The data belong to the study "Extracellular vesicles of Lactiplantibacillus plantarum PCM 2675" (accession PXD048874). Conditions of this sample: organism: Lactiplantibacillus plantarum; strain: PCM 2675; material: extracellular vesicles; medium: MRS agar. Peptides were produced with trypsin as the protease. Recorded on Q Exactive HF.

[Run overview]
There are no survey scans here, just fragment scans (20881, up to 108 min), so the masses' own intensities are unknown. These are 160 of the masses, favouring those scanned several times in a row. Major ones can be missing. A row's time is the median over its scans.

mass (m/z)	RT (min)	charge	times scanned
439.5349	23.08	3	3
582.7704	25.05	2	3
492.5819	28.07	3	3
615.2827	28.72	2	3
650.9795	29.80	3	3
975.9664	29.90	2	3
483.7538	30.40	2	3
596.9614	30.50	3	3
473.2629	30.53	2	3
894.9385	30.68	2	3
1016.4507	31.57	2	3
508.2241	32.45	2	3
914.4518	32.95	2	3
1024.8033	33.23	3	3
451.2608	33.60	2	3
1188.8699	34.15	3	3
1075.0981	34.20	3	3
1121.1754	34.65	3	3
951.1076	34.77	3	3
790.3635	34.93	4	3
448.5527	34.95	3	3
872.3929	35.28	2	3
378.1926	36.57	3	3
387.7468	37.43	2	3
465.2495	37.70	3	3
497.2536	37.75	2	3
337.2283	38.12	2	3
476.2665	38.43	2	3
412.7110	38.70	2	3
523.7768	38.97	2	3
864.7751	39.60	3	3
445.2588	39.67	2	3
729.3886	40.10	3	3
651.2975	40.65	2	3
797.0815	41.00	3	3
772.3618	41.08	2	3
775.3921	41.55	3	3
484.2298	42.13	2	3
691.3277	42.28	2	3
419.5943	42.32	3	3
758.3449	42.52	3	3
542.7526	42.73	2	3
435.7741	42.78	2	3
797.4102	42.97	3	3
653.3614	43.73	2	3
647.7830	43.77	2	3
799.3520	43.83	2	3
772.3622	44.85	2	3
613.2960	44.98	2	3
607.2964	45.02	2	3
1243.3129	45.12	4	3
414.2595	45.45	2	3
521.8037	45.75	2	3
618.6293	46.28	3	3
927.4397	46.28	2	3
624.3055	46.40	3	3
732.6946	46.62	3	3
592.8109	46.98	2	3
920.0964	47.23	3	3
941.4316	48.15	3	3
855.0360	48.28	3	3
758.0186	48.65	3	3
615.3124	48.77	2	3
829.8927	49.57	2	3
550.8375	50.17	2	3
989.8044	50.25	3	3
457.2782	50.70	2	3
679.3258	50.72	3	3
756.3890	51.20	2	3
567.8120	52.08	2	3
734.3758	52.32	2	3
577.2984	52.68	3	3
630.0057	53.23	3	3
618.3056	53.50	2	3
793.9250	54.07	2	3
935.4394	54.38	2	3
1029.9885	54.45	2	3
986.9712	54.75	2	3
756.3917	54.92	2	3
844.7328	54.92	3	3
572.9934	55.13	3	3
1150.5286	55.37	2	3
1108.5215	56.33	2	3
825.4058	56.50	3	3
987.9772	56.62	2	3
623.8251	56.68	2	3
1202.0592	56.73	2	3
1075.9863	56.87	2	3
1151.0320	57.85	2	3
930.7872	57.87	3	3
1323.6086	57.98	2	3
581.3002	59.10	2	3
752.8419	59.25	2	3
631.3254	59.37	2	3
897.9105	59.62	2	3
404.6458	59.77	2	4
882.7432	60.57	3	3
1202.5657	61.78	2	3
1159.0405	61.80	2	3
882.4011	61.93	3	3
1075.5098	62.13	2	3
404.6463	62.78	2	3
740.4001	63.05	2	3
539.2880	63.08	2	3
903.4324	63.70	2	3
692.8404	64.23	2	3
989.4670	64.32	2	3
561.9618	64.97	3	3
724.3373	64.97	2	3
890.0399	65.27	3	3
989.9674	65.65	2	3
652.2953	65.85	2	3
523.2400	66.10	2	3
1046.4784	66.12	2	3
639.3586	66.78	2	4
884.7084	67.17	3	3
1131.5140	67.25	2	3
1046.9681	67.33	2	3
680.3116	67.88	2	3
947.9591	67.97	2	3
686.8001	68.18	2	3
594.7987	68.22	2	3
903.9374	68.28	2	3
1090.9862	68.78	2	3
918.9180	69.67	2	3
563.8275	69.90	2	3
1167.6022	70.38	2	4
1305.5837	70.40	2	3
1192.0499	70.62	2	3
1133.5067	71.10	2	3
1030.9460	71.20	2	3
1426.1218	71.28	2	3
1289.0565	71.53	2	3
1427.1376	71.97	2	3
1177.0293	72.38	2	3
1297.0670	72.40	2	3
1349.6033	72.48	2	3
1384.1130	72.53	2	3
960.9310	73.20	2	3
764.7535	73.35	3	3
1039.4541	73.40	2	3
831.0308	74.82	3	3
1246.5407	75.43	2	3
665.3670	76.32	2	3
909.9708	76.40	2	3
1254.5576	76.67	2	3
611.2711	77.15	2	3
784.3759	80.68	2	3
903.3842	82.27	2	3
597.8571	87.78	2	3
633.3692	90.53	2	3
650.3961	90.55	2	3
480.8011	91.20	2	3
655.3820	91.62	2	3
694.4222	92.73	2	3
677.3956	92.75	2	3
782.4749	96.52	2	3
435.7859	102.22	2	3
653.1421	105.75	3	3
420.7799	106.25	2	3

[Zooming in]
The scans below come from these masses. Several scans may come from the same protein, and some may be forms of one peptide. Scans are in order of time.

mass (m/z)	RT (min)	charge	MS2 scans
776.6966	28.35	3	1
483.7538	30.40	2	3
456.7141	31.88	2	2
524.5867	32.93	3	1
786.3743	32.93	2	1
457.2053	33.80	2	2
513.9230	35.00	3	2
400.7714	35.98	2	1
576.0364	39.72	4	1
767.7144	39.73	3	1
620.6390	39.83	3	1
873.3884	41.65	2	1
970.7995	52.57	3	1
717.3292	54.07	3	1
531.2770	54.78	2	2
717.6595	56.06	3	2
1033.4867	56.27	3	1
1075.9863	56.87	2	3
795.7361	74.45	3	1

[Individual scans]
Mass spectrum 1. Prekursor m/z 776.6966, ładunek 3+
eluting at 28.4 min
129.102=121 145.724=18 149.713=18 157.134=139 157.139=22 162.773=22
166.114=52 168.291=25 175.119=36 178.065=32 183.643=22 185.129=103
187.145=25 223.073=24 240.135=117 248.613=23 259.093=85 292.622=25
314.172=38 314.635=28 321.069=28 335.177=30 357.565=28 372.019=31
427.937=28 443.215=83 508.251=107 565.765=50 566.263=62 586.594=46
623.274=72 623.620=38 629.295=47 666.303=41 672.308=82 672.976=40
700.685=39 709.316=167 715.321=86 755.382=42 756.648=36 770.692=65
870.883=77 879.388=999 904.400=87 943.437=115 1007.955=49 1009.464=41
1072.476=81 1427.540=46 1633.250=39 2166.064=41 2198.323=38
Ion assignments: 157.134 a(2), 166.114 y(2)^2, 175.119 y(1), 185.129 b(2), 259.093 int. EE, 314.172 b(3), 443.215 b(4), 508.251 y(8)^2, 565.765 y(9)^2, 566.263 y(9)^2 iso1, 623.274 y(10)^2, 672.308 y(17)^3, 715.321 y(18)^3, 755.382 y(6)-NH3, 770.692 precursor-H2O^3, 870.883 y(15)-NH3^2, 879.388 y(15)^2, 943.437 y(16)^2, 1007.955 y(17)^2, 1072.476 y(18)^2
Proposed sequence: ALEEKPQTADDDNESQPERR
Probability correct: 90%
Protein: 30S ribosomal protein S1 (C6Y08_17145, A0ABX5CVQ6, Lactiplantibacillus pentosus)

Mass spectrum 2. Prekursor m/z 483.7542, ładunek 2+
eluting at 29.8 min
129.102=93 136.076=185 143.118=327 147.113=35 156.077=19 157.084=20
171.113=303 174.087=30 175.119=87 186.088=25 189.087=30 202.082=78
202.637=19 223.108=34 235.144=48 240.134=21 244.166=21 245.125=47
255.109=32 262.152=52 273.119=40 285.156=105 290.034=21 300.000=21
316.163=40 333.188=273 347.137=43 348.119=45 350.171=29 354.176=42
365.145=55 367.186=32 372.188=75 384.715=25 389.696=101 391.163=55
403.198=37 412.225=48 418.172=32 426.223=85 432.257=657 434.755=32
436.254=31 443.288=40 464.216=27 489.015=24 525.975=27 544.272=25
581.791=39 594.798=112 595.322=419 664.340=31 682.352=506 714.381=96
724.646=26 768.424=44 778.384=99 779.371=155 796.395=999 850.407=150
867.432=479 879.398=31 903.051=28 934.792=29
Ion assignments: 136.076 imm(Y), 143.118 a(2), 171.113 b(2), 174.087 int. NS-CO, 175.119 y(1), 186.088 int. AN, 202.082 int. NS, 245.125 y(2)-NH3, 255.109 int. ANS-H2O, 262.152 y(2), 273.119 int. ANS, 285.156 b(3), 316.163 y(3)-NH3, 333.188 y(3), 347.137 int. NSY-H2O, 350.171 int. SYV, 354.176 b(4)-H2O, 365.145 int. NSY, 372.188 b(4), 389.696 y(7)-H2O^2, 432.257 y(4), 464.216 int. NSYV, 595.322 y(5), 664.340 y(6)-H2O, 682.352 y(6), 778.384 y(7)-H2O, 779.371 y(7)-NH3, 796.395 y(7), 850.407 y(8)-NH3, 867.432 y(8)
Proposed sequence: VANSYVASR
Probability correct: 99%
Protein: LysM domain-containing protein (C6Y08_08000, A0AAP5Q0T6, Lactiplantibacillus pentosus)

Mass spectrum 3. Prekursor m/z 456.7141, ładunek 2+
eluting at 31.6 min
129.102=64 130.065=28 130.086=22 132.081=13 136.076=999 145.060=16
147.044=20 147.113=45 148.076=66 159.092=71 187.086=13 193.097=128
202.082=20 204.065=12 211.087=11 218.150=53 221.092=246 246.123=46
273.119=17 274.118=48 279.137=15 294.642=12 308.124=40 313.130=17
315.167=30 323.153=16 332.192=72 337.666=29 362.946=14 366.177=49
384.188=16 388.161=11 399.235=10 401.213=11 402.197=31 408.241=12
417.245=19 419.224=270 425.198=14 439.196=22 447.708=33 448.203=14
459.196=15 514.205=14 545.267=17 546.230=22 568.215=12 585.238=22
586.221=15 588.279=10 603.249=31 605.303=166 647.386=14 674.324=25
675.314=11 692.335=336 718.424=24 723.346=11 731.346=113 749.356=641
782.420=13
Ion assignments: 129.102 y(1)-H2O, 130.086 y(1)-NH3, 136.076 imm(Y), 145.060 int. GS, 147.113 y(1), 159.092 imm(W), 193.097 a(2), 202.082 int. SN, 218.150 y(2), 221.092 b(2), 246.123 int. SW-CO, 273.119 int. SNA, 274.118 int. SW, 294.642 y(5)-NH3^2, 308.124 b(3), 315.167 y(3)-NH3, 332.192 y(3), 337.666 y(6)-H2O^2, 366.177 y(7)-H2O^2, 388.161 int. WSN, 401.213 y(4)-H2O, 402.197 y(4)-NH3, 419.224 y(4), 447.708 precursor-H2O^2, 448.203 precursor-NH3^2, 459.196 int. WSNA, 588.279 y(5)-NH3, 605.303 y(5), 674.324 y(6)-H2O, 675.314 y(6)-NH3, 692.335 y(6), 731.346 y(7)-H2O, 749.356 y(7)
Proposed sequence: YGSWSNAK
Probability correct: 99%
Protein: LysM domain-containing protein (C6Y08_08000, A0AAP5Q0T6, Lactiplantibacillus pentosus)

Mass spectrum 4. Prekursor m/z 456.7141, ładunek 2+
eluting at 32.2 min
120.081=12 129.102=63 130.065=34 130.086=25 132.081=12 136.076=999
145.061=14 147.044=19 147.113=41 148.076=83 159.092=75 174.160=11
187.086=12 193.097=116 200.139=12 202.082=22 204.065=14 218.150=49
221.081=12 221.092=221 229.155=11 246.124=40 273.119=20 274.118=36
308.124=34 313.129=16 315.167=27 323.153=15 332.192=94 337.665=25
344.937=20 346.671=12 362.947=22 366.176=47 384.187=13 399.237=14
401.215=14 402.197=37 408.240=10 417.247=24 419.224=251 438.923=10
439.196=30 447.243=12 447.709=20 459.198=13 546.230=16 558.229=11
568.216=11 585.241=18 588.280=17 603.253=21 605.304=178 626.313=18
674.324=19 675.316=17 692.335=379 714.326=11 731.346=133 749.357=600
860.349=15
Same precursor as scan 3. The peaks in common include scan 3's b(3), y(1), y(2), y(3), y(4), y(5), y(6) and y(7).
Ion assignments: 129.102 y(1)-H2O, 130.086 y(1)-NH3, 136.076 imm(Y), 145.061 int. GS, 147.113 y(1), 159.092 imm(W), 193.097 a(2), 200.139 y(2)-H2O, 202.082 int. SN, 218.150 y(2), 221.092 b(2), 246.124 int. SW-CO, 273.119 int. SNA, 274.118 int. SW, 308.124 b(3), 315.167 y(3)-NH3, 332.192 y(3), 337.665 y(6)-H2O^2, 346.671 y(6)^2, 366.176 y(7)-H2O^2, 401.215 y(4)-H2O, 402.197 y(4)-NH3, 419.224 y(4), 447.709 precursor-H2O^2, 459.198 int. WSNA, 588.280 y(5)-NH3, 605.304 y(5), 674.324 y(6)-H2O, 675.316 y(6)-NH3, 692.335 y(6), 731.346 y(7)-H2O, 749.357 y(7)
Proposed sequence: YGSWSNAK
Probability correct: 99%
Protein: LysM domain-containing protein (C6Y08_08000, A0AAP5Q0T6, Lactiplantibacillus pentosus)

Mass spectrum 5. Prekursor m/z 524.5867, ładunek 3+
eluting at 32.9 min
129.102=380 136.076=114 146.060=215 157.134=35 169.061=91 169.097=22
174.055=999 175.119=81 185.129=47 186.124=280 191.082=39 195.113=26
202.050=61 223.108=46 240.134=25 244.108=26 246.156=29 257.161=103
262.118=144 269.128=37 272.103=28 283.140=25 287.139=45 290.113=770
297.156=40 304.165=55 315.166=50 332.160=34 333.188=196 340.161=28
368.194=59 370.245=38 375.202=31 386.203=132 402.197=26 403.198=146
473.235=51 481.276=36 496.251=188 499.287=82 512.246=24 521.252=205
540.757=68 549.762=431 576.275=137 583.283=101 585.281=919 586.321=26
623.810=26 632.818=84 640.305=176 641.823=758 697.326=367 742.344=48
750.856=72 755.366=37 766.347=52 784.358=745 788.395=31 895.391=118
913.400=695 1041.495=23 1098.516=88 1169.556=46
Ion assignments: 136.076 imm(Y), 157.134 int. IA-CO, 175.119 y(1), 185.129 int. IA, 186.124 int. GK, 246.156 y(2), 257.161 int. AGK, 262.118 a(2), 272.103 b(2)-H2O, 283.140 y(5)-H2O^2, 290.113 b(2), 297.156 int. GKE-H2O, 304.165 int. W[Dioxidation]I-CO, 315.166 int. GKE, 332.160 int. W[Dioxidation]I, 333.188 y(3), 340.161 y(7)-H2O^2, 370.245 int. IAGK, 375.202 a(3), 386.203 int. AGKE, 402.197 int. GKES, 403.198 b(3), 496.251 y(4), 512.246 y(10)-H2O^2, 521.252 y(10)^2, 540.757 y(11)-H2O^2, 549.762 y(11)^2, 576.275 y(12)-H2O^2, 583.283 y(5), 585.281 y(12)^2, 632.818 y(13)-H2O^2, 640.305 y(6), 641.823 y(13)^2, 697.326 y(7), 742.344 y(14)-NH3^2, 750.856 y(14)^2, 766.347 y(8)-H2O, 784.358 y(8), 788.395 b(7), 895.391 y(9)-H2O, 913.400 y(9), 1041.495 y(10), 1098.516 y(11), 1169.556 y(12)
Proposed sequence: AW[Dioxidation]IAGKESGGSYSAR
Probability correct: 90%
Protein: LysM domain-containing protein (C6Y08_08000, A0AAP5Q0T6, Lactiplantibacillus pentosus)

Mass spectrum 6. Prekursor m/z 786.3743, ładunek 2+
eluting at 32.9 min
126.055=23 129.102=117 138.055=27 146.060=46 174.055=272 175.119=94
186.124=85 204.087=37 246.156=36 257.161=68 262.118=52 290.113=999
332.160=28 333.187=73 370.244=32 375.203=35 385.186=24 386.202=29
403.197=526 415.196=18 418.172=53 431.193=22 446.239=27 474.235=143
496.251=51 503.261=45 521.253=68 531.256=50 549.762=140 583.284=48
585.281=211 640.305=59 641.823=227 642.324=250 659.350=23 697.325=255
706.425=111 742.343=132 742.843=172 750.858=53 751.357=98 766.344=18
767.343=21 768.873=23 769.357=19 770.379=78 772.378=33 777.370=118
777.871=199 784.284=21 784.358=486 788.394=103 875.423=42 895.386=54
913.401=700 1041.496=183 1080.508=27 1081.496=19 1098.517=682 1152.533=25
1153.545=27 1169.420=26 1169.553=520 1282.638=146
The same neutral mass as scan 5, in a different charge state and at about the same time. Shared peaks include that scan's y(10), y(10)^2, y(11), y(11)^2, y(12), y(12)^2, y(13)^2 and y(14)^2.
Ion assignments: 175.119 y(1), 186.124 int. GK, 246.156 y(2), 257.161 int. AGK, 262.118 a(2), 290.113 b(2), 332.160 int. W[Dioxidation]I, 333.187 y(3), 370.244 int. IAGK, 375.203 a(3), 385.186 b(3)-H2O, 386.202 int. AGKE, 403.197 b(3), 446.239 a(4), 474.235 b(4), 496.251 y(4), 503.261 a(5), 521.253 y(10)^2, 531.256 b(5), 549.762 y(11)^2, 583.284 y(5), 585.281 y(12)^2, 640.305 y(6), 641.823 y(13)^2, 642.324 b(6)-NH3, 659.350 b(6), 697.325 y(7), 742.343 y(14)-NH3^2, 742.843 y(14)-NH3^2 iso1, 750.858 y(14)^2, 766.344 y(8)-H2O, 770.379 b(7)-H2O, 777.370 precursor-H2O^2, 777.871 precursor-H2O^2 iso1, 784.358 y(8), 788.394 b(7), 875.423 b(8), 895.386 y(9)-H2O, 913.401 y(9), 1041.496 y(10), 1080.508 y(11)-H2O, 1081.496 y(11)-NH3, 1098.517 y(11), 1152.533 y(12)-NH3, 1153.545 y(12)-NH3 iso1, 1169.553 y(12), 1282.638 y(13)
Proposed sequence: AW[Dioxidation]IAGKESGGSYSAR
Probability correct: 90%
Protein: LysM domain-containing protein (C6Y08_08000, A0AAP5Q0T6, Lactiplantibacillus pentosus)

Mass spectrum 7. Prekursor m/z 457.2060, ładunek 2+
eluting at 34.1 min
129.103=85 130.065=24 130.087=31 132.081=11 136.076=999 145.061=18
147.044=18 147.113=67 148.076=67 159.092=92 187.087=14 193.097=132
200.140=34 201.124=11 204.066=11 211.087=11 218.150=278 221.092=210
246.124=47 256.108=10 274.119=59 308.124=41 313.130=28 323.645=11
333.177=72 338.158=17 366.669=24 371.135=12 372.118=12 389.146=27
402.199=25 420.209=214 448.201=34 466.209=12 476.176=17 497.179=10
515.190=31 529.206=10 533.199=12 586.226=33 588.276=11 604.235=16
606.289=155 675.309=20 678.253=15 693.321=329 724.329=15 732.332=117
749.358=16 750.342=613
Compared with scan 3, this peptide measures about 0.98 Da heavier. The peaks in common include that scan's b(2), b(3), y(1) and y(2). Shifted by that mass: scan 3's y(3) to 333.177, y(4) to 420.209, y(5) to 606.289, y(6) to 693.321, y(7) to 750.342.
Ion assignments: 129.103 y(1)-H2O, 130.087 y(1)-NH3, 136.076 imm(Y), 145.061 int. GS, 147.113 y(1), 159.092 imm(W), 193.097 a(2), 200.140 y(2)-H2O, 201.124 y(2)-NH3, 218.150 y(2), 221.092 b(2), 246.124 int. SW-CO, 256.108 int. SW-H2O, 274.119 int. SW, 308.124 b(3), 333.177 y(3), 338.158 y(6)-H2O^2, 366.669 y(7)-H2O^2, 371.135 int. WSN[Deamidated]-H2O, 389.146 int. WSN[Deamidated], 402.199 y(4)-H2O, 420.209 y(4), 448.201 precursor-H2O^2, 476.176 int. SWSN[Deamidated], 588.276 y(5)-H2O, 606.289 y(5), 675.309 y(6)-H2O, 678.253 b(6)-H2O, 693.321 y(6), 732.332 y(7)-H2O, 750.342 y(7)
Proposed sequence: YGSWSN[Deamidated]AK
Probability correct: 99%
Protein: LysM domain-containing protein (C6Y08_08000, A0AAP5Q0T6, Lactiplantibacillus pentosus)

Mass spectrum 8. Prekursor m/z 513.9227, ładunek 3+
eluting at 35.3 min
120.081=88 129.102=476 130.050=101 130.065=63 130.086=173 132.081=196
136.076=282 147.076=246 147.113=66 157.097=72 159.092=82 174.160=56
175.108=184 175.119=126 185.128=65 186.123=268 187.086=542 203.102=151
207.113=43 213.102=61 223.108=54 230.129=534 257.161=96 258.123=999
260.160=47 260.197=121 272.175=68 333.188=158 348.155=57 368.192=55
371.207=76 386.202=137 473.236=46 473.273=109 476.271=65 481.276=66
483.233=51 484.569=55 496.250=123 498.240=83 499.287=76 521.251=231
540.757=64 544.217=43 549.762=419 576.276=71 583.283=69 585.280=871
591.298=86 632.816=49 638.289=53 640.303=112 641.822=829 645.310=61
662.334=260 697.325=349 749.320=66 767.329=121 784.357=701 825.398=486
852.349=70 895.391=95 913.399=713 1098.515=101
Relative to scan 6, this peptide measures about 31.99 Da lighter. Recurring here: scan 6's y(7), y(8), y(9), y(10)^2, y(11), y(11)^2, y(12)^2 and y(13)^2. Moved by the same mass: that scan's b(2) to 258.123, b(3) to 371.207.
Ion assignments: 136.076 imm(Y), 159.092 imm(W), 175.119 y(1), 185.128 int. IA, 186.123 int. GK, 230.129 a(2), 257.161 int. AGK, 258.123 b(2), 333.188 y(3), 371.207 b(3), 386.202 int. AGKE, 496.250 y(4), 521.251 y(10)^2, 540.757 y(11)-H2O^2, 549.762 y(11)^2, 576.276 y(12)-H2O^2, 583.283 y(5), 585.280 y(12)^2, 632.816 y(13)-H2O^2, 640.303 y(6), 641.822 y(13)^2, 697.325 y(7), 767.329 y(8)-NH3, 784.357 y(8), 895.391 y(9)-H2O, 913.399 y(9), 1098.515 y(11)
Proposed sequence: AWIAGKESGGSYSAR
Probability correct: 99%
Protein: LysM domain-containing protein (C6Y08_08000, A0AAP5Q0T6, Lactiplantibacillus pentosus)

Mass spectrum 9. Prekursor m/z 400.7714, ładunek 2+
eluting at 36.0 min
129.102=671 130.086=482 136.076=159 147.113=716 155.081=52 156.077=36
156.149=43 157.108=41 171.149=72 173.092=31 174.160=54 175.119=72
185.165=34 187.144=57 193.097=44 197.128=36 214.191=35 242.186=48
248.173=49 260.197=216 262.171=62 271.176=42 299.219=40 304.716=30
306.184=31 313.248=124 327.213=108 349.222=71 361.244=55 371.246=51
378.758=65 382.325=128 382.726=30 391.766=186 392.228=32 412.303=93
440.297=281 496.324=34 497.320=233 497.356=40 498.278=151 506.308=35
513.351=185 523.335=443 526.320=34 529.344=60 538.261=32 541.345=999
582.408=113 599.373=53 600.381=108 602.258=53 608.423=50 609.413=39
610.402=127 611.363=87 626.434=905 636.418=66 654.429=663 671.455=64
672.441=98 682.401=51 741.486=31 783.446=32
Ion assignments: none made
Proposed sequence: unknown

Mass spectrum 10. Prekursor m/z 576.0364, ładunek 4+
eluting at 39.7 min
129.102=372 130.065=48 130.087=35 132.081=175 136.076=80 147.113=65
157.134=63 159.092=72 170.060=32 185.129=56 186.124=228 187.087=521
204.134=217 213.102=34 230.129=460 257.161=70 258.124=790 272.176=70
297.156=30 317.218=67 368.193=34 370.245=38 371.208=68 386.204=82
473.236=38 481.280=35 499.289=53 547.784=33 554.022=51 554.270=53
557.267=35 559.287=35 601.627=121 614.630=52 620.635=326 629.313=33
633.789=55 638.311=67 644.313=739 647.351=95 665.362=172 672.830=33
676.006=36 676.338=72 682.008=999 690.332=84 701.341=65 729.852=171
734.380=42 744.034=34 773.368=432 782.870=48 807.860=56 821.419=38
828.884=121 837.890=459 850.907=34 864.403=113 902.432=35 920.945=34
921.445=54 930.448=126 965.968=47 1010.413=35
Against scan 8, this peptide measures about 761.37 Da heavier. Recurring here: scan 8's b(2) and b(3). Shifted by that mass, divided by the ion's charge: scan 8's y(11)^2 to 930.448 (y(18)^2 here), y(12)^2 to 965.968 (y(19)^2 here).
Ion assignments: 129.102 y(1)-H2O, 130.087 y(1)-NH3, 136.076 imm(Y), 147.113 y(1), 157.134 int. IA-CO, 159.092 imm(W), 185.129 int. IA, 186.124 y(2)-H2O, 204.134 y(2), 230.129 a(2), 257.161 int. AGK, 258.124 b(2), 317.218 y(3), 370.245 int. IAGK, 371.208 b(3), 386.204 int. AGKE, 547.784 y(10)^2, 601.627 y(17)^3, 620.635 y(18)^3, 629.313 y(11)^2, 644.313 y(19)^3, 665.362 y(6), 672.830 y(12)^2, 682.008 y(20)^3, 701.341 y(13)^2, 729.852 y(14)^2, 744.034 y(21)^3, 773.368 y(15)^2, 828.884 y(16)-H2O^2, 837.890 y(16)^2, 902.432 b(18)-H2O^2, 921.445 y(18)-H2O^2, 930.448 y(18)^2, 965.968 y(19)^2
Proposed sequence: AWIAGKESGGSYSARN[Deamidated]GQYIGK
Probability correct: 98%
Protein: LysM domain-containing protein (C6Y08_08000, A0AAP5Q0T6, Lactiplantibacillus pentosus)

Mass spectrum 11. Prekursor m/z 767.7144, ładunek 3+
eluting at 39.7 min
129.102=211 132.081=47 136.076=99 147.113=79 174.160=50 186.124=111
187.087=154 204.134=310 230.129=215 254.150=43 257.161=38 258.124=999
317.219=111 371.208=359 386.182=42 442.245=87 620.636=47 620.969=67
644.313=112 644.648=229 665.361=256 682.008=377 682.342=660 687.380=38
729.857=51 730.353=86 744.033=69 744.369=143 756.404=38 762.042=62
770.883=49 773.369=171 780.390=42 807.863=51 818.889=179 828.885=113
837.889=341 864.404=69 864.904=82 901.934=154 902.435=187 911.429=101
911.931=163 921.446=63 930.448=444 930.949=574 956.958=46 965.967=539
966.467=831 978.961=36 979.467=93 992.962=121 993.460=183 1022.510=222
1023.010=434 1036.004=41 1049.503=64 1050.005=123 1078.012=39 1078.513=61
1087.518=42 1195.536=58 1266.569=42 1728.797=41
Same neutral mass as scan 10, in a different charge state and at about the same time. Recurring here: scan 10's y(14)^2, y(15)^2, y(16)^2, y(18)^2, y(19)^2, y(19)^3, y(20)^3 and y(21)^3.
Ion assignments: 129.102 y(1)-H2O, 136.076 imm(Y), 147.113 y(1), 186.124 y(2)-H2O, 204.134 y(2), 230.129 a(2), 257.161 int. AGK, 258.124 b(2), 317.219 y(3), 371.208 b(3), 442.245 b(4), 644.313 y(19)^3, 644.648 y(19)^3 iso1, 665.361 y(6), 682.008 y(20)^3, 682.342 y(20)^3 iso1, 729.857 y(14)^2, 730.353 y(14)^2 iso1, 744.033 y(21)^3, 744.369 y(21)^3 iso1, 756.404 b(7), 762.042 precursor-NH3^3, 773.369 y(15)^2, 780.390 y(7), 818.889 b(16)^2, 828.885 y(16)-H2O^2, 837.889 y(16)^2, 901.934 y(17)^2, 902.435 y(17)^2 iso1, 911.429 b(18)^2, 911.931 b(18)^2 iso1, 921.446 y(18)-H2O^2, 930.448 y(18)^2, 930.949 y(18)^2 iso1, 956.958 y(19)-H2O^2, 965.967 y(19)^2, 966.467 y(19)^2 iso1, 992.962 b(19)^2, 993.460 b(19)^2 iso1, 1022.510 y(20)^2, 1023.010 y(20)^2 iso1, 1049.503 b(20)^2, 1050.005 b(20)^2 iso1, 1078.012 b(21)^2, 1078.513 b(21)^2 iso1
Proposed sequence: AWIAGKESGGSYSARN[Deamidated]GQYIGK
Probability correct: 98%
Protein: LysM domain-containing protein (C6Y08_08000, A0AAP5Q0T6, Lactiplantibacillus pentosus)

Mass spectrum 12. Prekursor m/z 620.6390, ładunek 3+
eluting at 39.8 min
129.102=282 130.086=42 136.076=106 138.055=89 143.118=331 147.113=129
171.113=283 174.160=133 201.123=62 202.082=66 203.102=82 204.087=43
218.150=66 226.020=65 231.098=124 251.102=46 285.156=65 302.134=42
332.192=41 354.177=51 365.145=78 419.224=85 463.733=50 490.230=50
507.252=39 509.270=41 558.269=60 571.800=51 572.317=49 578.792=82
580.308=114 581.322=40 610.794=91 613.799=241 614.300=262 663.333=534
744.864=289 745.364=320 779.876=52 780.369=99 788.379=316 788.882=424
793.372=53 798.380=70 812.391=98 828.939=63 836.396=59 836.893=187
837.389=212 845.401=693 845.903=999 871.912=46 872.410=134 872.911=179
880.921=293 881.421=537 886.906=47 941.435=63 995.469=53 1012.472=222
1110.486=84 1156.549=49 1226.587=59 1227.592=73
Relative to scan 2, this peptide measures about 893.40 Da heavier. The peaks in common include that scan's b(2) and b(3). Shifted by that mass: scan 2's y(3) to 1226.587 (y(11) here).
Ion assignments: 129.102 y(1)-H2O, 130.086 y(1)-NH3, 136.076 imm(Y), 143.118 a(2), 147.113 y(1), 171.113 b(2), 201.123 y(2)-NH3, 202.082 int. NS, 218.150 y(2), 251.102 int. SY, 285.156 b(3), 332.192 y(3), 354.177 b(4)-H2O, 365.145 int. NSY, 419.224 y(4), 613.799 y(11)^2, 614.300 y(11)^2 iso1, 663.333 y(12)^2, 744.864 y(13)^2, 745.364 y(13)^2 iso1, 788.379 y(14)^2, 788.882 y(14)^2 iso1, 836.396 y(15)-H2O^2, 836.893 y(15)-NH3^2, 837.389 y(15)-NH3^2 iso1, 845.401 y(15)^2, 845.903 y(15)^2 iso1, 871.912 y(16)-H2O^2, 872.410 y(16)-NH3^2, 872.911 y(16)-NH3^2 iso1, 880.921 y(16)^2, 881.421 y(16)^2 iso1, 1226.587 y(11), 1227.592 y(11) iso1
Proposed sequence: VANSYVASRYGSWSNAK
Probability correct: 99%
Protein: LysM domain-containing protein (C6Y08_08000, A0AAP5Q0T6, Lactiplantibacillus pentosus)

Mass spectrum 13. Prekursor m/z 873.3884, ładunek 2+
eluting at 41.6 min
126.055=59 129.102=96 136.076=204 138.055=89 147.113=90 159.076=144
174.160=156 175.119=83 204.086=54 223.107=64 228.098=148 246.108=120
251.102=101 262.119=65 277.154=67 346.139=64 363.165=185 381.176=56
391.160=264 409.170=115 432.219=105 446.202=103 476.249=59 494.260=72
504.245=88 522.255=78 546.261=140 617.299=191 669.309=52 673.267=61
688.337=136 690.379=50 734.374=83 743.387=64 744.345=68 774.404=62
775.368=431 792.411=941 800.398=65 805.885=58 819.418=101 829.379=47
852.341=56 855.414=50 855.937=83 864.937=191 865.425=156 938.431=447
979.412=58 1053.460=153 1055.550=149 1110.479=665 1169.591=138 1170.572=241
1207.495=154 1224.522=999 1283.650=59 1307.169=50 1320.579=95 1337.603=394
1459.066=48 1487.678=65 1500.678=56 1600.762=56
Ion assignments: 136.076 imm(Y), 159.076 b(2), 175.119 y(1), 223.107 int. SY-CO, 228.098 b(3)-H2O, 246.108 b(3), 251.102 int. SY, 277.154 int. YL, 381.176 a(4), 391.160 b(4)-H2O, 409.170 b(4), 432.219 y(3), 494.260 a(5), 504.245 b(5)-H2O, 522.255 b(5), 546.261 y(4), 617.299 y(5), 669.309 y(12)^2, 688.337 y(6), 775.368 y(7), 938.431 y(8), 1053.460 y(9), 1110.479 y(10), 1207.495 y(11)-NH3, 1224.522 y(11), 1320.579 y(12)-NH3, 1337.603 y(12), 1500.678 y(13)
Proposed sequence: SASYLNGDYSAANQER
Probability correct: 99%
Protein: LysM domain-containing protein (C6Y08_08000, A0AAP5Q0T6, Lactiplantibacillus pentosus)

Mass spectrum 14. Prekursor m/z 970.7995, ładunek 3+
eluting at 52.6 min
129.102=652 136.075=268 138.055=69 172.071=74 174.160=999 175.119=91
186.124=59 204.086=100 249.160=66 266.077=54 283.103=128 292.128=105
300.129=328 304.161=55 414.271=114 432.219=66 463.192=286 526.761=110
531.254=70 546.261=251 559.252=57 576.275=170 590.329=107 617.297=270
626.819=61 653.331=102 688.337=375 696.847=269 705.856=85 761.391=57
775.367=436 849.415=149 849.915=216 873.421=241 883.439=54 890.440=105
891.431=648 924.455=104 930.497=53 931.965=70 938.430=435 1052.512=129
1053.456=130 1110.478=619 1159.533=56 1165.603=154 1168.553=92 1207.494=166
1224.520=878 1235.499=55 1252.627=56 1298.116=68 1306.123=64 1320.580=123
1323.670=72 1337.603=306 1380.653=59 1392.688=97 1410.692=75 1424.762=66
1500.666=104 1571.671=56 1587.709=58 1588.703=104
Compared with scan 13, this peptide measures about 1164.61 Da heavier. Recurring here: that scan's y(6), y(7), y(8), y(9), y(10), y(11), y(12) and y(13). Shifted by that mass: that scan's b(2) to 1323.670 (b(12) here), b(3) to 1410.692 (b(13) here).
Ion assignments: 136.075 imm(Y), 172.071 b(2), 175.119 y(1), 186.124 int. GK, 283.103 b(3)-NH3, 292.128 int. QY, 300.129 b(3), 304.161 y(2), 432.219 y(3), 463.192 b(4), 526.761 b(9)^2, 546.261 y(4), 559.252 b(5)-NH3, 576.275 b(5), 617.297 y(5), 626.819 b(11)^2, 653.331 b(12)-H2O^2, 688.337 y(6), 696.847 b(13)-H2O^2, 705.856 b(13)^2, 761.391 b(7), 775.367 y(7), 924.455 b(8), 938.430 y(8), 1052.512 b(9), 1053.456 y(9), 1110.478 y(10), 1159.533 y(21)-NH3^2, 1165.603 b(10), 1207.494 y(11)-NH3, 1224.520 y(11), 1252.627 b(11), 1306.123 y(23)^2, 1320.580 y(12)-NH3, 1323.670 b(12), 1337.603 y(12), 1392.688 b(13)-H2O, 1410.692 b(13), 1500.666 y(13), 1587.709 y(14), 1588.703 y(14) iso1
Proposed sequence: NGQYIGKYQLSASYLNGDYSAANQER
Probability correct: 90%
Protein: LysM domain-containing protein (C6Y08_08000, A0AAP5Q0T6, Lactiplantibacillus pentosus)

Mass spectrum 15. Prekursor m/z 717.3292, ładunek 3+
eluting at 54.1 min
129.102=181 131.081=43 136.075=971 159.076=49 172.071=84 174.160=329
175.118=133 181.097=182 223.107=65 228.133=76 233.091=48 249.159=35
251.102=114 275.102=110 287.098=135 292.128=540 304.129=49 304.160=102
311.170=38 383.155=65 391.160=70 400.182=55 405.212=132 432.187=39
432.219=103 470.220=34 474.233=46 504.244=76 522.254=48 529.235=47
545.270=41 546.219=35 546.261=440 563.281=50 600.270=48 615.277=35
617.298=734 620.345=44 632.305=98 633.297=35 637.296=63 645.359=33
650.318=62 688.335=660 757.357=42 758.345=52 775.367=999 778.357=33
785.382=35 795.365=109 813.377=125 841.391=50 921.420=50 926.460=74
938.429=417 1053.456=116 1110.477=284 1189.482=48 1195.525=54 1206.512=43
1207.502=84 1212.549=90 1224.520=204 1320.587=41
Against scan 13, the neutral mass is about 404.20 Da heavier. The peaks in common include that scan's y(4), y(5), y(6), y(7), y(8), y(9), y(10) and y(11). Moved by the same mass: scan 13's b(2) to 563.281 (b(5) here), b(3) to 650.318 (b(6) here), b(4) to 813.377 (b(7) here), b(5) to 926.460 (b(8) here).
Ion assignments: 131.081 int. SA-CO, 136.075 imm(Y), 159.076 int. SA, 172.071 int. NG, 175.118 y(1), 223.107 int. SY-CO, 228.133 int. LN, 233.091 int. SY-H2O, 251.102 int. SY, 275.102 b(2)-NH3, 287.098 int. NGD, 292.128 b(2), 304.160 y(2), 400.182 int. LNGD, 405.212 b(3), 432.219 y(3), 474.233 b(4)-H2O, 529.235 y(4)-NH3, 545.270 b(5)-H2O, 546.261 y(4), 563.281 b(5), 600.270 y(5)-NH3, 617.298 y(5), 632.305 b(6)-H2O, 650.318 b(6), 688.335 y(6), 757.357 y(7)-H2O, 758.345 y(7)-NH3, 775.367 y(7), 785.382 a(7), 795.365 b(7)-H2O, 813.377 b(7), 926.460 b(8), 938.429 y(8), 1053.456 y(9), 1110.477 y(10), 1195.525 b(11)-NH3, 1206.512 y(11)-H2O, 1207.502 y(11)-NH3, 1212.549 b(11), 1224.520 y(11), 1320.587 y(12)-NH3
Proposed sequence: YQLSASYLNGDYSAANQER
Probability correct: 99%
Protein: LysM domain-containing protein (C6Y08_08000, A0AAP5Q0T6, Lactiplantibacillus pentosus)

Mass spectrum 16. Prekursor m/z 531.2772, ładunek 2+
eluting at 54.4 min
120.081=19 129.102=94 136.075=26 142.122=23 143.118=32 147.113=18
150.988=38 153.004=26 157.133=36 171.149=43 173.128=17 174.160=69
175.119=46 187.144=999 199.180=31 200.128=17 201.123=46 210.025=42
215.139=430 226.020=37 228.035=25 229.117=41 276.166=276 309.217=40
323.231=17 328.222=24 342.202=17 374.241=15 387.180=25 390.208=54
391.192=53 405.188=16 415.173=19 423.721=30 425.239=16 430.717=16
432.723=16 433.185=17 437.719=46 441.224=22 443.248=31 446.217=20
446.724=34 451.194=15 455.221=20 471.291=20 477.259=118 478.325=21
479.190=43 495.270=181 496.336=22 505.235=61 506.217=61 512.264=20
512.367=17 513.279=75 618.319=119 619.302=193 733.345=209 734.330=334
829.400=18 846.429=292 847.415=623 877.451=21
Ion assignments: 129.102 y(1)-H2O, 147.113 y(1), 187.144 a(2), 201.123 int. ID-CO, 215.139 b(2), 229.117 int. ID, 328.222 b(3), 342.202 int. IID, 425.239 b(4)-H2O, 443.248 b(4), 619.302 y(6), 734.330 y(7), 829.400 y(8)-H2O, 847.415 y(8)
Proposed sequence: TIIDTNGAEK
Probability correct: 60%
Protein: DNA translocase FtsK (D6U17_11315, A0AB37RHY8, Lactiplantibacillus pentosus), if the peptide is right

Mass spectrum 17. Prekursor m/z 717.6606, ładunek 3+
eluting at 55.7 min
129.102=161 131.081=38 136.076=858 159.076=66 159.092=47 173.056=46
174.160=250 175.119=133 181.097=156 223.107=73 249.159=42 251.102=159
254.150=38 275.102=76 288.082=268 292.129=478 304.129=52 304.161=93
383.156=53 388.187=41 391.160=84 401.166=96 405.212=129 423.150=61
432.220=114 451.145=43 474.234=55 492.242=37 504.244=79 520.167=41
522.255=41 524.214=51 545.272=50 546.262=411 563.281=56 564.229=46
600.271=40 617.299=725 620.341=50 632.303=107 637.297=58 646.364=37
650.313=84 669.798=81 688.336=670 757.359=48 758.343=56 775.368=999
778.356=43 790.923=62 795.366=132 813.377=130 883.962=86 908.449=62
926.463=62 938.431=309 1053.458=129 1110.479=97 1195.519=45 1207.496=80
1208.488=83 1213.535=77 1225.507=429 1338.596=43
Against scan 15, this peptide measures about 0.99 Da heavier. Recurring here: scan 15's y(3), y(4), y(5), y(6), y(7), y(8), y(9) and y(10). Shifted by that mass: scan 15's b(11) to 1213.535, y(11) to 1225.507.
Ion assignments: 131.081 int. SA-CO, 136.076 imm(Y), 159.076 int. SA, 173.056 int. N[Deamidated]G, 175.119 y(1), 223.107 int. SY-CO, 251.102 int. SY, 275.102 b(2)-NH3, 288.082 int. N[Deamidated]GD, 292.129 b(2), 304.161 y(2), 388.187 y(7)^2, 401.166 int. LN[Deamidated]GD, 405.212 b(3), 423.150 int. GDYS, 432.220 y(3), 451.145 int. N[Deamidated]GDY, 474.234 b(4)-H2O, 492.242 b(4), 545.272 b(5)-H2O, 546.262 y(4), 563.281 b(5), 600.271 y(5)-NH3, 617.299 y(5), 632.303 b(6)-H2O, 650.313 b(6), 669.798 y(12)^2, 688.336 y(6), 757.359 y(7)-H2O, 758.343 y(7)-NH3, 775.368 y(7), 795.366 b(7)-H2O, 813.377 b(7), 908.449 b(8)-H2O, 926.463 b(8), 938.431 y(8), 1053.458 y(9), 1110.479 y(10), 1195.519 b(11)-H2O, 1207.496 y(11)-H2O, 1208.488 y(11)-NH3, 1213.535 b(11), 1225.507 y(11), 1338.596 y(12)
Proposed sequence: YQLSASYLN[Deamidated]GDYSAANQER
Probability correct: 99%
Protein: LysM domain-containing protein (C6Y08_08000, A0AAP5Q0T6, Lactiplantibacillus pentosus)

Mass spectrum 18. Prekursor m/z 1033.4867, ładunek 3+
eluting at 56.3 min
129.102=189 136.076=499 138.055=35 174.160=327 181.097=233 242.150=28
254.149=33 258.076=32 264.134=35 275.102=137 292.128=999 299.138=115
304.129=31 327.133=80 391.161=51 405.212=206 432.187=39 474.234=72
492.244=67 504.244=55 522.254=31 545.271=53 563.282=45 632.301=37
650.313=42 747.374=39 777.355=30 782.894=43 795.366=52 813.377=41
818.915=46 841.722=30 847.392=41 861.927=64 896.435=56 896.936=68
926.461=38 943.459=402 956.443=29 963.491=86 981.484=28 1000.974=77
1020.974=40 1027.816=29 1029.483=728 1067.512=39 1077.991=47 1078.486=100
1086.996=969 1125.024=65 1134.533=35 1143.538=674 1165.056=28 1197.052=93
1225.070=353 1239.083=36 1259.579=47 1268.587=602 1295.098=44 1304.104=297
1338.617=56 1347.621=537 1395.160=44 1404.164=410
Relative to scan 17, the neutral mass is about 947.48 Da heavier. Shared peaks include scan 17's b(2), b(3), b(4), b(5), b(6), b(7) and b(8). Moved by the same mass, divided by the ion's charge: scan 17's y(7)^2 to 861.927 (y(16)^2 here), y(12)^2 to 1143.538 (y(21)^2 here).
Ion assignments: 136.076 imm(Y), 242.150 int. QL, 264.134 a(2), 275.102 b(2)-NH3, 292.128 b(2), 405.212 b(3), 474.234 b(4)-H2O, 492.244 b(4), 545.271 b(5)-H2O, 563.282 b(5), 632.301 b(6)-H2O, 650.313 b(6), 747.374 y(13)^2, 782.894 y(14)^2, 795.366 b(7)-H2O, 813.377 b(7), 861.927 y(16)^2, 926.461 b(8), 943.459 y(17)^2, 1000.974 y(18)^2, 1020.974 y(19)-NH3^2, 1027.816 precursor-NH3^3, 1029.483 y(19)^2, 1077.991 y(20)-H2O^2, 1078.486 y(20)-NH3^2, 1086.996 y(20)^2, 1134.533 y(21)-H2O^2, 1143.538 y(21)^2, 1225.070 y(22)^2, 1259.579 y(23)-H2O^2, 1268.587 y(23)^2, 1295.098 y(24)-H2O^2, 1304.104 y(24)^2, 1338.617 y(25)-H2O^2, 1347.621 y(25)^2, 1395.160 y(26)-H2O^2, 1404.164 y(26)^2
Proposed sequence: YQLSASYLN[Deamidated]GDYSAANQERVANSYVASR
Probability correct: 90%
Protein: LysM domain-containing protein (C6Y08_08000, A0AAP5Q0T6, Lactiplantibacillus pentosus)

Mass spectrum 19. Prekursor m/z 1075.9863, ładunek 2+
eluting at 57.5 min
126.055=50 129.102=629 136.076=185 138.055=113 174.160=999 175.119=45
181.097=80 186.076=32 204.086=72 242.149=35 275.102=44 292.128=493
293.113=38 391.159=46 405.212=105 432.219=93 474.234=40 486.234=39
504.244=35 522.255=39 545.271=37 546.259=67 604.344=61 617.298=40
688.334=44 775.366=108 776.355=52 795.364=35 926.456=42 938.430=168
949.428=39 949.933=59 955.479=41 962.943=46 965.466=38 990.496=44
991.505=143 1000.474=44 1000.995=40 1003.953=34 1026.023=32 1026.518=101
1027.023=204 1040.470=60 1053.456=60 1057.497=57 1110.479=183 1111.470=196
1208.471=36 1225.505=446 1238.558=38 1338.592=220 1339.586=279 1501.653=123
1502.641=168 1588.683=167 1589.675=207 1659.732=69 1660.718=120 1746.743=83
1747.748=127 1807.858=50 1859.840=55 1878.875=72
Same neutral mass as scan 17, in a different charge state, but 2 min later. Shared peaks include scan 17's y(5), y(6), y(7), y(8), y(9), y(10), y(11) and y(12).
Ion assignments: 136.076 imm(Y), 175.119 y(1), 275.102 b(2)-NH3, 292.128 b(2), 405.212 b(3), 432.219 y(3), 474.234 b(4)-H2O, 545.271 b(5)-H2O, 546.259 y(4), 617.298 y(5), 688.334 y(6), 775.366 y(7), 795.364 b(7)-H2O, 926.456 b(8), 938.430 y(8), 1053.456 y(9), 1110.479 y(10), 1208.471 y(11)-NH3, 1225.505 y(11), 1338.592 y(12), 1339.586 y(12) iso1, 1501.653 y(13), 1588.683 y(14), 1589.675 y(14) iso1, 1659.732 y(15), 1746.743 y(16), 1747.748 y(16) iso1, 1859.840 y(17)
Proposed sequence: YQLSASYLN[Deamidated]GDYSAANQER
Probability correct: 98%
Protein: LysM domain-containing protein (C6Y08_08000, A0AAP5Q0T6, Lactiplantibacillus pentosus)

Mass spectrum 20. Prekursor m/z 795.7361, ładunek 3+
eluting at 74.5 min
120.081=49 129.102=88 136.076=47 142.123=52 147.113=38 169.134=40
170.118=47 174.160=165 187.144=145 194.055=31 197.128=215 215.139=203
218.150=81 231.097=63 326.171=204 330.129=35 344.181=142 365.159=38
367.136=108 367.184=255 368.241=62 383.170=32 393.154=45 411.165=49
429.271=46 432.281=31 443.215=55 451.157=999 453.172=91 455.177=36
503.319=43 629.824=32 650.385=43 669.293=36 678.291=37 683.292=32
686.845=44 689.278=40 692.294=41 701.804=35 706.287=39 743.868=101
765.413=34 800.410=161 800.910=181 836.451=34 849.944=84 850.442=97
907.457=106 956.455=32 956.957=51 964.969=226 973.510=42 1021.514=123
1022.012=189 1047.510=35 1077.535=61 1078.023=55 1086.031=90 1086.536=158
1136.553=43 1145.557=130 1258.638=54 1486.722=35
Ion assignments: 120.081 imm(F), 129.102 y(1)-H2O, 147.113 y(1), 187.144 a(2), 197.128 b(2)-H2O, 215.139 b(2), 218.150 y(2), 231.097 int. TE, 326.171 b(3)-H2O, 330.129 int. DDV, 344.181 b(3), 432.281 y(4), 443.215 int. IDDV, 503.319 y(5), 629.824 y(12)^2, 650.385 y(6), 686.845 y(13)^2, 743.868 y(14)^2, 765.413 y(7), 800.410 y(15)^2, 800.910 y(15)^2 iso1, 836.451 y(8), 849.944 y(16)^2, 850.442 y(16)^2 iso1, 907.457 y(17)^2, 956.455 y(18)-NH3^2, 956.957 y(18)-NH3^2 iso1, 964.969 y(18)^2, 973.510 y(9), 1021.514 y(19)^2, 1022.012 y(19)^2 iso1, 1086.031 y(20)^2, 1086.536 y(20)^2 iso1, 1136.553 y(21)^2, 1145.557 y(11), 1258.638 y(12), 1486.722 y(14)
Proposed sequence: LTEIDDVLNNLGDHADFATIAK
Probability correct: 99%
Protein: DUF1398 domain-containing protein (Nizo2260_2759, A0AB34XYV5, Lactiplantibacillus plantarum)

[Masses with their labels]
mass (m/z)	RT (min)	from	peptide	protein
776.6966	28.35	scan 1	ALEEKPQTADDDNESQPERR	30S ribosomal protein S1 (A0ABX5CVQ6)
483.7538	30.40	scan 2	VANSYVASR	LysM domain-containing protein (A0AAP5Q0T6)
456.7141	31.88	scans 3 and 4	YGSWSNAK	LysM domain-containing protein (A0AAP5Q0T6)
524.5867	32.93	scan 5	AW[Dioxidation]IAGKESGGSYSAR	LysM domain-containing protein (A0AAP5Q0T6)
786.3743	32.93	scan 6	AW[Dioxidation]IAGKESGGSYSAR	LysM domain-containing protein (A0AAP5Q0T6)
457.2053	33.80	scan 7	YGSWSN[Deamidated]AK	LysM domain-containing protein (A0AAP5Q0T6)
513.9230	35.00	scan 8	AWIAGKESGGSYSAR	LysM domain-containing protein (A0AAP5Q0T6)
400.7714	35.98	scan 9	unknown	-
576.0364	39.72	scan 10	AWIAGKESGGSYSARN[Deamidated]GQYIGK	LysM domain-containing protein (A0AAP5Q0T6)
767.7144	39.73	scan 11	AWIAGKESGGSYSARN[Deamidated]GQYIGK	LysM domain-containing protein (A0AAP5Q0T6)
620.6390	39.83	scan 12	VANSYVASRYGSWSNAK	LysM domain-containing protein (A0AAP5Q0T6)
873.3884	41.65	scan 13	SASYLNGDYSAANQER	LysM domain-containing protein (A0AAP5Q0T6)
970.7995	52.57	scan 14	NGQYIGKYQLSASYLNGDYSAANQER	LysM domain-containing protein (A0AAP5Q0T6)
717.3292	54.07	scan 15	YQLSASYLNGDYSAANQER	LysM domain-containing protein (A0AAP5Q0T6)
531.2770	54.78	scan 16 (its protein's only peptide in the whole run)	TIIDTNGAEK (uncertain)	DNA translocase FtsK (A0AB37RHY8), if the peptide is right (rests on one peptide)
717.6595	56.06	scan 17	YQLSASYLN[Deamidated]GDYSAANQER	LysM domain-containing protein (A0AAP5Q0T6)
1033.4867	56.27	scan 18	YQLSASYLN[Deamidated]GDYSAANQERVANSYVASR	LysM domain-containing protein (A0AAP5Q0T6)
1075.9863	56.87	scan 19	YQLSASYLN[Deamidated]GDYSAANQER	LysM domain-containing protein (A0AAP5Q0T6)
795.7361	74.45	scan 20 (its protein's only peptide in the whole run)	LTEIDDVLNNLGDHADFATIAK	DUF1398 domain-containing protein (A0AB34XYV5) (rests on one peptide)

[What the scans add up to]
- Scans 2, 3, 4, 5, 6, 7, 8, 10, 11, 12, 13, 14, 15, 17, 18 and 19: 9 peptides of LysM domain-containing protein (C6Y08_08000, A0AAP5Q0T6, Lactiplantibacillus pentosus). These scans cover residues 172-229 of its 238 residues.